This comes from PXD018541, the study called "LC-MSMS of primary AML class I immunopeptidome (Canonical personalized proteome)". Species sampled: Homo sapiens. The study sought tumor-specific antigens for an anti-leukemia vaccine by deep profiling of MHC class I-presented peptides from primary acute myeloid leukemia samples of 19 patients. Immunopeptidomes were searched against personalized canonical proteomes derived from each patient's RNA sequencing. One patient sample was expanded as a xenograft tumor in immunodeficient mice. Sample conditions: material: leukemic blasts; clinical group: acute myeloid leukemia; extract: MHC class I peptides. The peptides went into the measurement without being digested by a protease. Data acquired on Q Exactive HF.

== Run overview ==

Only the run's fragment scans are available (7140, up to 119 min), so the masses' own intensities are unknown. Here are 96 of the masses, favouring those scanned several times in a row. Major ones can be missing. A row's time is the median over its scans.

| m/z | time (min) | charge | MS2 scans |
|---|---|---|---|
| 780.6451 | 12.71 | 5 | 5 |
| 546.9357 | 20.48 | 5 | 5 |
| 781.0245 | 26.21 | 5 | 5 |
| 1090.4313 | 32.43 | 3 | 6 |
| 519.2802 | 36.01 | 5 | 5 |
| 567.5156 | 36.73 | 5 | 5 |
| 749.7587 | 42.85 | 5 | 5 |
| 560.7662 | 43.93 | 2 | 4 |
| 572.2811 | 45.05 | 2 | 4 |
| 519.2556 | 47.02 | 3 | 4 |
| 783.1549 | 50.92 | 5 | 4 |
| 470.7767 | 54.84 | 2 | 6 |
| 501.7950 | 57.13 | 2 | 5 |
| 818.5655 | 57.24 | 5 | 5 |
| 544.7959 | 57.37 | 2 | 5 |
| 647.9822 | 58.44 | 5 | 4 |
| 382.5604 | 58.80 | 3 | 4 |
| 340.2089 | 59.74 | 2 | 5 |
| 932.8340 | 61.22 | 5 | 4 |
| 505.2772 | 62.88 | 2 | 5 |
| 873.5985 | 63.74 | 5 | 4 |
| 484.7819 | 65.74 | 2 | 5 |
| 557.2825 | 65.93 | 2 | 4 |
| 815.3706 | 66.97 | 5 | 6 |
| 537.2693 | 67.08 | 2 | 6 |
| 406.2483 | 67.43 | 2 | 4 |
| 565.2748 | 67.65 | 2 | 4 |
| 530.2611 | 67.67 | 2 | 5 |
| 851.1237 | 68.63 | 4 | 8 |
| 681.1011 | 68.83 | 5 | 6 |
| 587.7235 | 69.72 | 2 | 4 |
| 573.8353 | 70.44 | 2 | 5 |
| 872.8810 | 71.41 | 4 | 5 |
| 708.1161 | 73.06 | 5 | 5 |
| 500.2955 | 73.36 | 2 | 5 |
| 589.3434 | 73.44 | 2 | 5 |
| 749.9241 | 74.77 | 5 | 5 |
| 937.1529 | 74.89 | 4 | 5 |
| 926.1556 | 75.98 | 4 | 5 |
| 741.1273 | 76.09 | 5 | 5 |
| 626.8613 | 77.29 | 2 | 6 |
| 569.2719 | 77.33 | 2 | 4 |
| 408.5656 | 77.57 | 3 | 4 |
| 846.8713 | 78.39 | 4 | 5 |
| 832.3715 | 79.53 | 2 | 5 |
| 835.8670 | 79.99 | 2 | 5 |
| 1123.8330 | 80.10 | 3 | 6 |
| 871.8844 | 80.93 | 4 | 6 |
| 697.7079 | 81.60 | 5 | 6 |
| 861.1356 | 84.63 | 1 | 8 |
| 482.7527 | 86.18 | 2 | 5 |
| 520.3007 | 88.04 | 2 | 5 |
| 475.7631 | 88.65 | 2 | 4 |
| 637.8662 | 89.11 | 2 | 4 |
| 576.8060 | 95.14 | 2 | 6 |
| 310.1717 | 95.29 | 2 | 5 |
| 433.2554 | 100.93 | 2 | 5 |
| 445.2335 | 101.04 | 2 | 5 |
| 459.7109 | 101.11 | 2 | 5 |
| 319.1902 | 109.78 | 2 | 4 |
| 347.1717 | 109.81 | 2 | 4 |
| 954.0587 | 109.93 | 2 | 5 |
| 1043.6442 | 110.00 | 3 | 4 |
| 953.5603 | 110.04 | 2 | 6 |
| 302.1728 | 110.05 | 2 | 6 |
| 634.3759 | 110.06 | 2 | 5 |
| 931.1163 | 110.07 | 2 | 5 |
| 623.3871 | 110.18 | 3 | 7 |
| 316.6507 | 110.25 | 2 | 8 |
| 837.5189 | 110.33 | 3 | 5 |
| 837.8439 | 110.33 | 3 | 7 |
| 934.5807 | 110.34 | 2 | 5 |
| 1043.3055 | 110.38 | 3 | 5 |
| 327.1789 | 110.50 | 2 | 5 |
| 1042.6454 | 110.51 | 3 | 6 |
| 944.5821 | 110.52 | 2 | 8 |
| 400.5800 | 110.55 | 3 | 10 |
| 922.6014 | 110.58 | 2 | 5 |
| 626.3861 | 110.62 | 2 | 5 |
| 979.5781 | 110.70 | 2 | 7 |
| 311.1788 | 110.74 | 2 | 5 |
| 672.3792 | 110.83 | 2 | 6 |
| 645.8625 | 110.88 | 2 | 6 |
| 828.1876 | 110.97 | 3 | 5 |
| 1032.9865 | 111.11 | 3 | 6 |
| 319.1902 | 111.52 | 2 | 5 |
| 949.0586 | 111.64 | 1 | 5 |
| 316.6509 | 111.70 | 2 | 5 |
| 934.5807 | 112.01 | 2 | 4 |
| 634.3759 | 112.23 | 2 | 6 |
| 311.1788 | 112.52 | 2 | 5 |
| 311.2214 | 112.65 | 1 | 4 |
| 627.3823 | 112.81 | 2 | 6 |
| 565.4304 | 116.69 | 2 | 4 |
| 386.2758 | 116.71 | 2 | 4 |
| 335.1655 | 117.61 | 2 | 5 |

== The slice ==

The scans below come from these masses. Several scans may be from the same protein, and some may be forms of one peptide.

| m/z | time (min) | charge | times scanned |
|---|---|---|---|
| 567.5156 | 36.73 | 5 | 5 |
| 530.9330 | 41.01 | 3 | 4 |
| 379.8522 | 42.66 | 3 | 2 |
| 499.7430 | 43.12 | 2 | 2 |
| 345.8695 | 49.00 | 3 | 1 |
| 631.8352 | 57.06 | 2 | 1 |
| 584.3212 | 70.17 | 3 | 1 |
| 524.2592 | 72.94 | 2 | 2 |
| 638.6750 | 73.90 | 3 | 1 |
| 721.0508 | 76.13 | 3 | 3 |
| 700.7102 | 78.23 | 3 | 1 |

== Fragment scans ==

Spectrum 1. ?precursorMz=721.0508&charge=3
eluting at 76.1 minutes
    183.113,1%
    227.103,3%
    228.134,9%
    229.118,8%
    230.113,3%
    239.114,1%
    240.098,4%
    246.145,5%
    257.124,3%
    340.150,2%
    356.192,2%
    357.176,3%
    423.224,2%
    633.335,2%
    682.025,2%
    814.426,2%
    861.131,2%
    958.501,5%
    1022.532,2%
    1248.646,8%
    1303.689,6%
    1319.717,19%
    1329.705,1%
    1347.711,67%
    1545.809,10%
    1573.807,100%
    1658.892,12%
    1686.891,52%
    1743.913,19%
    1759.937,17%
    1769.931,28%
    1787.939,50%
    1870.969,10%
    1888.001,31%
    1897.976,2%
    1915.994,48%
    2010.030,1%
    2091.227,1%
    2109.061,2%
Labelled peaks: {"y2 +QV": 246.145, "y7": 814.426, "b11": 1248.646, "b12 +V": 1347.711, "b14 +PE": 1573.807, "b15 +L": 1686.891, "b16 +T": 1787.939, "b17 +Q": 1915.994, "b17++": 958.501, "b18++ +Q": 1022.532, "y2-H2O": 228.134, "y2-NH3": 229.118, "y3-H2O": 356.192, "y3-NH3": 357.176, "b12-H2O": 1329.705, "b16-H2O": 1769.931, "b17-H2O": 1897.976, "a12": 1319.717, "a14": 1545.809, "a15": 1658.892, "a16": 1759.937, "a17": 1888.001, "int. PE": 227.103, "int. TQ": 230.113, "int. QQ": 257.124}
Proposed peptides:
#1 SRGSQQYRALTVPELTQQV | probable

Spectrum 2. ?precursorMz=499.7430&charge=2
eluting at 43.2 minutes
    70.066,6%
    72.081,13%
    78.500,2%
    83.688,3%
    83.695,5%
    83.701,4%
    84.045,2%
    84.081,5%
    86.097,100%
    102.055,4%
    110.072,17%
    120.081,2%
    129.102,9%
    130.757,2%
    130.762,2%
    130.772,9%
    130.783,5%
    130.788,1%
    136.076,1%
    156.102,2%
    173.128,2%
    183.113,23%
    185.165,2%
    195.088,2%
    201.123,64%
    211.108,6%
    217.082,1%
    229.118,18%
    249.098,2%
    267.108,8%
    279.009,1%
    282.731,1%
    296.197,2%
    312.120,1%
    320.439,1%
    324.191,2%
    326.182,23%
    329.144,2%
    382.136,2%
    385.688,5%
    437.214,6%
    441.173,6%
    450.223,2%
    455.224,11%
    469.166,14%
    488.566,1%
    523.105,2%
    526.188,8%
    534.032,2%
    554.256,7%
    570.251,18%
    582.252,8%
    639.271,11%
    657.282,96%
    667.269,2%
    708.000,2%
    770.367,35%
Labelled peaks: {"y3 +HGI": 326.182, "y4 +E": 455.224, "y5 +D": 570.251, "y6 +S": 657.282, "y6++": 329.144, "y7 +I": 770.367, "y7++": 385.688, "b2 +EV": 229.118, "y4-H2O": 437.214, "y6-H2O": 639.271, "b2-H2O": 211.108, "b3-H2O": 324.191, "a1": 102.055, "a2": 201.123, "int. HG": 195.088, "int. EH-H2O": 249.098, "int. EH": 267.108, "int. DEH": 382.136, "int. SDEH": 469.166, "imm. V": 72.081, "imm. E-H2O": 84.045, "imm. L/I": 86.097, "imm. H": 110.072}
Proposed peptides:
#1 EVISDEHGI | secure

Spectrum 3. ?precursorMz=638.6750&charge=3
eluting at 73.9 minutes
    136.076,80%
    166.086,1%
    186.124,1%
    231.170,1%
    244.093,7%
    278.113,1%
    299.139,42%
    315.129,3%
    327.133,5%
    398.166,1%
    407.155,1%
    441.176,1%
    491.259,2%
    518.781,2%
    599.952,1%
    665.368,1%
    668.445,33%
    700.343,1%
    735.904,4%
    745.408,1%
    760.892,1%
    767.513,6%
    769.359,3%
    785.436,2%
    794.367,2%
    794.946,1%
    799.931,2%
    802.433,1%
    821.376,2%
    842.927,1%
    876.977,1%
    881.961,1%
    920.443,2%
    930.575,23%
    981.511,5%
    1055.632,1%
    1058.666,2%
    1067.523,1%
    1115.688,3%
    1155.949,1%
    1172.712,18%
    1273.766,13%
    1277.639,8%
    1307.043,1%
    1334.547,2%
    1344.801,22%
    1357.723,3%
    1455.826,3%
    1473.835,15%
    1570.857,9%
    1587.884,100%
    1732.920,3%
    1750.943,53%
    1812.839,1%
Labelled peaks: {"y2 +LV": 231.170, "y6": 668.445, "y7 +V": 767.513, "y8 +Y": 930.575, "y9 +K": 1058.666, "y10 +G": 1115.688, "y11 +G": 1172.712, "y12 +T": 1273.766, "y13 +A": 1344.801, "y14 +E": 1473.835, "y15 +N": 1587.884, "y16 +Y": 1750.943, "b2 +YY": 327.133, "b3 +N": 441.176, "y14-H2O": 1455.826, "y15-NH3": 1570.857, "y15-H2O++": 785.436, "y16-H2O": 1732.920, "a2": 299.139, "int. GK": 186.124, "int. NE": 244.093, "int. YN": 278.113, "int. NEA": 315.129, "int. YNE": 407.155, "imm. Y": 136.076}
Proposed peptides:
#1 YYNEATGGKYVPRAILV | secure

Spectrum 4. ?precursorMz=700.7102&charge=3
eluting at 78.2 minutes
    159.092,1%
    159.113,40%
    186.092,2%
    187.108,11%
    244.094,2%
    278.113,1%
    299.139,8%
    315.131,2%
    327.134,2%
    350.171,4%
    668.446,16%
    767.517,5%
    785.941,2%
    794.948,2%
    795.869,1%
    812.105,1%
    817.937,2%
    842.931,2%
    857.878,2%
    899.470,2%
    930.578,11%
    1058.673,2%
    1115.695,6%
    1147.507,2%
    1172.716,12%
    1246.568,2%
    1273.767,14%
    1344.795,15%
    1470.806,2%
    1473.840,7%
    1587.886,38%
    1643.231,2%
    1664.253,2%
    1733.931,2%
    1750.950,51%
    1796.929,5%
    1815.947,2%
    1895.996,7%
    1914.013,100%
Compared with scan 3, the neutral mass is about 186.11 Da heavier. The peaks in common include that scan's y9, y10, y11, y12, y13, y14, y15 and y16.
Labelled peaks: {"y6": 668.446, "y7 +V": 767.517, "y8 +Y": 930.578, "y9 +K": 1058.673, "y10 +G": 1115.695, "y11 +G": 1172.716, "y12 +T": 1273.767, "y13 +A": 1344.795, "y14 +E": 1473.840, "y15 +N": 1587.886, "y16 +Y": 1750.950, "y17 +Y": 1914.013, "b2 +SV": 187.108, "b3 +Y": 350.171, "y15-NH3++": 785.941, "y16-NH3": 1733.931, "y17-H2O": 1895.996, "a2": 159.113, "int. NE": 244.094, "int. YN": 278.113, "int. YY-CO": 299.139, "int. NEA": 315.131, "int. YY": 327.134}
Proposed peptides:
#1 SVYYNEATGGKYVPRAILV | secure

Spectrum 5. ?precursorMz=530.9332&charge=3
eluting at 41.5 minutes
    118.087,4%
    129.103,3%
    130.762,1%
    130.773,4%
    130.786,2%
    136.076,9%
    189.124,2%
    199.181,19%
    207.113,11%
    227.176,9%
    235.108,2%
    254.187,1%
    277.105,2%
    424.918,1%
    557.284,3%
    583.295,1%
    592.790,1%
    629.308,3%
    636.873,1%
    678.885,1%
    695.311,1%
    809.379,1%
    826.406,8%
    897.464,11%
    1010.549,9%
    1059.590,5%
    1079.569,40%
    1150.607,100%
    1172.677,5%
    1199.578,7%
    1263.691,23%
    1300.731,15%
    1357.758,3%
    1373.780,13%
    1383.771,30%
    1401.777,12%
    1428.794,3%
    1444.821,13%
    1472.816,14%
Labelled peaks: none made
Proposed peptides: unidentified

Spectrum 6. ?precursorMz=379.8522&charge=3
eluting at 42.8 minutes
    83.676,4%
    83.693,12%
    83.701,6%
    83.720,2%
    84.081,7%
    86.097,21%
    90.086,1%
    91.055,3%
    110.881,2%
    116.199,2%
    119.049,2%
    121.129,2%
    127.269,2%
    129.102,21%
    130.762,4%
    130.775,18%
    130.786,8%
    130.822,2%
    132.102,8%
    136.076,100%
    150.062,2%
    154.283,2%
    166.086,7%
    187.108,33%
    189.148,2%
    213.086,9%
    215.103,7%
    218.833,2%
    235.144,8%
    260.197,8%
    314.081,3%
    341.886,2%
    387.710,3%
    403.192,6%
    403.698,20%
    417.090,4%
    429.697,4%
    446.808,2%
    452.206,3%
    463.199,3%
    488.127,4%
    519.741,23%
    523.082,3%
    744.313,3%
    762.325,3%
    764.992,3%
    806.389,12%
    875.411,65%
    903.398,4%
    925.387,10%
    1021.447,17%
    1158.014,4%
Labelled peaks: none made
Proposed peptides: no confident match

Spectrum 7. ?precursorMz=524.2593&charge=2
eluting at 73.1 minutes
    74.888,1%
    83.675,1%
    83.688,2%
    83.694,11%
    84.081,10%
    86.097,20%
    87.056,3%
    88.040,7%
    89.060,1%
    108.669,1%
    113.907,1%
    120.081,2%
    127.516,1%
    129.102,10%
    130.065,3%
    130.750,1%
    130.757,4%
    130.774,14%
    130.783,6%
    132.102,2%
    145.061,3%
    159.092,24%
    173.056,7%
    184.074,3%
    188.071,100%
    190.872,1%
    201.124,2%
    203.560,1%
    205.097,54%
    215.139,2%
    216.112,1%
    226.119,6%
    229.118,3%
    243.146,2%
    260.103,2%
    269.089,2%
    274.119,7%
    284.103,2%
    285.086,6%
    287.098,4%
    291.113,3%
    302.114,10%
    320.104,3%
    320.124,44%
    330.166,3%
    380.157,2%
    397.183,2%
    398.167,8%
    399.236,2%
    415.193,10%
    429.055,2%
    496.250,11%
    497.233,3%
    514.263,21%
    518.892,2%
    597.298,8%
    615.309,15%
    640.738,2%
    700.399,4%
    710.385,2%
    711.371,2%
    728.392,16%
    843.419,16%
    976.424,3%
Labelled peaks: {"y1 +W": 205.097, "y2 +D": 320.124, "b2 +DG": 173.056, "b3 +N": 287.098, "b4 +K": 415.193, "b5 +V": 514.263, "b6 +T": 615.309, "b7 +L": 728.392, "b8 +D": 843.419, "y2-H2O": 302.114, "b3-H2O": 269.089, "b4-H2O": 397.183, "b4-NH3": 398.167, "b5-H2O": 496.250, "b5-NH3": 497.233, "b6-H2O": 597.298, "b7-H2O": 710.385, "b7-NH3": 711.371, "a1": 88.040, "a2": 145.061, "a7": 700.399, "int. VT": 201.124, "int. TL": 215.139, "int. LD": 229.118, "int. NK": 243.146, "int. TLD": 330.166, "int. GNKV": 399.236, "imm. K-NH3": 84.081, "imm. L/I": 86.097, "imm. N": 87.056, "imm. W": 159.092}
Proposed peptides:
#1 DGNKVTLDW | secure

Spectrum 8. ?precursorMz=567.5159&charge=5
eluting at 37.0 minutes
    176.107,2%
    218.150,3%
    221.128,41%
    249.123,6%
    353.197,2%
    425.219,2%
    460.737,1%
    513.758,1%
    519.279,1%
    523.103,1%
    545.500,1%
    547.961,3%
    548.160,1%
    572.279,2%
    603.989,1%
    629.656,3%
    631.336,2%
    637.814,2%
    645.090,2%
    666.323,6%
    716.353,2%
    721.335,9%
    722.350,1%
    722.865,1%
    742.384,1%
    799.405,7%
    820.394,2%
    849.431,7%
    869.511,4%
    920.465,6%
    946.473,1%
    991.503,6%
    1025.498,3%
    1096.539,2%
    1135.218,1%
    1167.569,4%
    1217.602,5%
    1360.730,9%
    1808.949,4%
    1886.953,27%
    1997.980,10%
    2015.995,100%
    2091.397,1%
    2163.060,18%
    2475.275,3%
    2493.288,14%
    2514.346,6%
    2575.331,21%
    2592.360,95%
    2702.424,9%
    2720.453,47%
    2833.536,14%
Labelled peaks: none made
Proposed peptides: none found

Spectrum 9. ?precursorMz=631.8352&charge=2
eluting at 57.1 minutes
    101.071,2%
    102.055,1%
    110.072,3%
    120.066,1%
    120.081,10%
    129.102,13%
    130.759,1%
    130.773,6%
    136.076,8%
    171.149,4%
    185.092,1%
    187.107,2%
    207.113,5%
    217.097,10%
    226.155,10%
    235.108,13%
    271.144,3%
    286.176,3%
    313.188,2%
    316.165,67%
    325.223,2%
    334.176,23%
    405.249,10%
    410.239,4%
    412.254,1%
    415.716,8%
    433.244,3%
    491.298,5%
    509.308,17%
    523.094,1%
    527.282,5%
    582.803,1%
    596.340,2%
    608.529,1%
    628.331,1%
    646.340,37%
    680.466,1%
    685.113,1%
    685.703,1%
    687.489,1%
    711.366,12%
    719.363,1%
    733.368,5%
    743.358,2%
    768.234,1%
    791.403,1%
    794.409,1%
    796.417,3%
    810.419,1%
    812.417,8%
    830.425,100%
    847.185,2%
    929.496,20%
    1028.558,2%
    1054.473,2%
Labelled peaks: {"y1 +T": 120.066, "y6": 646.340, "y7 +S": 733.368, "y8 +P": 830.425, "y8++": 415.716, "y9 +V": 929.496, "b2 +FS": 235.108, "b3 +V": 334.176, "b4 +V": 433.244, "y1-H2O": 102.055, "y6-H2O": 628.331, "y8-H2O": 812.417, "b2-H2O": 217.097, "b3-H2O": 316.165, "a2": 207.113, "a4": 405.249, "int. PS": 185.092, "int. SV": 187.107, "int. PK": 226.155, "int. SVV": 286.176, "int. SPK": 313.188, "int. PKV": 325.223, "int. PSPK": 410.239, "int. SPKV": 412.254, "int. PSPKV": 509.308, "int. PKVSD": 527.282, "int. PSPKVS": 596.340, "imm. F": 120.081}
Proposed peptides:
#1 FSVVPSPKVSDT | secure

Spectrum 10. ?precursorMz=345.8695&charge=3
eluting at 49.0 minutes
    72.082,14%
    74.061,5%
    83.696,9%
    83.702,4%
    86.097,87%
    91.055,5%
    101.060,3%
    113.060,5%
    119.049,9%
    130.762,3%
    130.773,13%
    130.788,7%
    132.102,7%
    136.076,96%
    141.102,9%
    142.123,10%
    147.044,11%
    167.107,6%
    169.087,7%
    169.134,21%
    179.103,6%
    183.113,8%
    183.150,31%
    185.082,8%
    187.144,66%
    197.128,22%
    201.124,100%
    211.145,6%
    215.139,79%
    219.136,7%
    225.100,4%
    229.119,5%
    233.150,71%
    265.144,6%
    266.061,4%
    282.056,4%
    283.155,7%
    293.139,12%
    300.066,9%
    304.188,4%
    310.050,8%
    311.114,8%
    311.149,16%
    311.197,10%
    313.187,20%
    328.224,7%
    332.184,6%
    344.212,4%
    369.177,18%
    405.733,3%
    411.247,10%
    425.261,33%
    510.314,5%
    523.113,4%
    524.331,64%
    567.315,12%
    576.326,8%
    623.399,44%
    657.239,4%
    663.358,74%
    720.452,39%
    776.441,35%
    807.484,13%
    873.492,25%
Labelled peaks: {"y1 +I": 132.102, "y3 +HR": 425.261, "y4 +V": 524.331, "y5 +V": 623.399, "y6 +P": 720.452, "y7 +S": 807.484, "b2 +DI": 229.119, "a2": 201.124, "imm. V": 72.082, "imm. L/I": 86.097}
Proposed peptides:
#1 DISPVVHRI | secure

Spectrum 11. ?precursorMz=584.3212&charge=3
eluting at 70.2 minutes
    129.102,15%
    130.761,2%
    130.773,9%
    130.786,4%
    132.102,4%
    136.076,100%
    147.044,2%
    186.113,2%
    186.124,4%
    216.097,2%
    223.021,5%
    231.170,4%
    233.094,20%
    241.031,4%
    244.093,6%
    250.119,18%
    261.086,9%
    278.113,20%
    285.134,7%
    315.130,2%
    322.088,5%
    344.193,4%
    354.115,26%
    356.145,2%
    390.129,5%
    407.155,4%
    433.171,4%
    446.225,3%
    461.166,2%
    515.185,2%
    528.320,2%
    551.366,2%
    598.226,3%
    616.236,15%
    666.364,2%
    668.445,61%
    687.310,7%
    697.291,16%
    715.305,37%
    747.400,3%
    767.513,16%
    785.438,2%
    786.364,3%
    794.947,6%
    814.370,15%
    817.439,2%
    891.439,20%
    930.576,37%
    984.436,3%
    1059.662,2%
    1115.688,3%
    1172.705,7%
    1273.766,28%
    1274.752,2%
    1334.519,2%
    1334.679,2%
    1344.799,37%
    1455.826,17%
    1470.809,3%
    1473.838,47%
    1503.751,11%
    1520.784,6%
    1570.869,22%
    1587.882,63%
Against scan 3, this peptide measures about 163.06 Da lighter. Shared peaks include scan 3's y7, y8, y10, y11, y12, y13, y14 and y15. Moved by the same mass: that scan's b3 to 278.113 (b2 here).
Labelled peaks: {"y2 +LV": 231.170, "y6": 668.445, "y7 +V": 767.513, "y8 +Y": 930.576, "y10 +GK": 1115.688, "y11 +G": 1172.705, "y12 +T": 1273.766, "y13 +A": 1344.799, "y14 +E": 1473.838, "y15 +N": 1587.882, "b2 +YN": 278.113, "b3 +E": 407.155, "b9": 984.436, "b14": 1520.784, "b15++ +L": 817.439, "y14-H2O": 1455.826, "y15-NH3": 1570.869, "y15-H2O++": 785.438, "b2-NH3": 261.086, "b3-NH3": 390.129, "b4-NH3": 461.166, "b14-NH3": 1503.751, "a2": 250.119, "int. GK": 186.124, "int. TGG": 216.097, "int. NE": 244.093, "int. NEA": 315.130, "int. TGGK": 344.193, "int. PRAIL": 551.366, "imm. Y": 136.076}
Proposed peptides:
#1 YNEATGGKYVPRAILV | secure

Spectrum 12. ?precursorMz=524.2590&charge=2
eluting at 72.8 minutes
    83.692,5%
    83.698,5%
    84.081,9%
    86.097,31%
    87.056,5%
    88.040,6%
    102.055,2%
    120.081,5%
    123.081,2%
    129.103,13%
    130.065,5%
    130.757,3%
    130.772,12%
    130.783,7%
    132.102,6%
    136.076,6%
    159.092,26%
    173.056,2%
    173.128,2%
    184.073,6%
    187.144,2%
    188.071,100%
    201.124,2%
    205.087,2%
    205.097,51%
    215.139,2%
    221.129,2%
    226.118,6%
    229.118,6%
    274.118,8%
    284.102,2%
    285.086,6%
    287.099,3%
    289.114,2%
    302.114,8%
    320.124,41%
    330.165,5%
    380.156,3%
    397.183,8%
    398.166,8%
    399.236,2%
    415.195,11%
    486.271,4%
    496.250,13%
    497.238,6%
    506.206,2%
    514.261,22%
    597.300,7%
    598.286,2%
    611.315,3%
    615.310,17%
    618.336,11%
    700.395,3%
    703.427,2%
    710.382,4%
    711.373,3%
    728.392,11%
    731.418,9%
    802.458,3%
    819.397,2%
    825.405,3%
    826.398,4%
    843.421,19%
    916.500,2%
The same precursor as scan 7 and at about the same time. The peaks in common include scan 7's b3, b4, b5, b6, b7, b8, y1 and y2.
Labelled peaks: {"y1 +W": 205.097, "y2 +D": 320.124, "b2 +DG": 173.056, "b3 +N": 287.099, "b4 +K": 415.195, "b5 +V": 514.261, "b6 +T": 615.310, "b7 +L": 728.392, "b8 +D": 843.421, "y2-H2O": 302.114, "b4-H2O": 397.183, "b4-NH3": 398.166, "b5-H2O": 496.250, "b5-NH3": 497.238, "b6-H2O": 597.300, "b6-NH3": 598.286, "b7-H2O": 710.382, "b7-NH3": 711.373, "b8-H2O": 825.405, "b8-NH3": 826.398, "a1": 88.040, "a5": 486.271, "a7": 700.395, "int. VT-CO": 173.128, "int. TL-CO": 187.144, "int. VT": 201.124, "int. TL": 215.139, "int. LD": 229.118, "int. TLD": 330.165, "int. GNKV": 399.236, "imm. K-NH3": 84.081, "imm. L/I": 86.097, "imm. N": 87.056, "imm. W": 159.092}
Proposed peptides:
#1 DGNKVTLDW | secure

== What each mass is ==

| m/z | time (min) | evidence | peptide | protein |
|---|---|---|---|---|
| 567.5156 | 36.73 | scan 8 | no label | - |
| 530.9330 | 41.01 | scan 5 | no label | - |
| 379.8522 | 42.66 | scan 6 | no label | - |
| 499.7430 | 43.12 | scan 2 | EVISDEHGI | TUBB (or a close relative) |
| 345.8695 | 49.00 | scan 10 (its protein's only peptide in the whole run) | DISPVVHRI | PAQR7 (rests on one peptide) |
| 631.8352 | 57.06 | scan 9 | FSVVPSPKVSDT | TUBB (or a close relative) |
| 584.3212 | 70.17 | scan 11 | YNEATGGKYVPRAILV | TUBB |
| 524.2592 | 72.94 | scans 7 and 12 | DGNKVTLDW | NCL |
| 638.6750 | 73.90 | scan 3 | YYNEATGGKYVPRAILV | TUBB |
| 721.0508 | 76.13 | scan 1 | SRGSQQYRALTVPELTQQV | TUBB |
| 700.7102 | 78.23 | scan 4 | SVYYNEATGGKYVPRAILV | TUBB |

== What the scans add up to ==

- Scans 1, 2, 3, 4, 9 and 11: 6 peptides of Tubulin beta chain (TUBB, P07437). These scans cover residues 22-30, 48-66, 167-178 and 275-293 of its 444 residues. 2 of the peptides could also come from a close relative.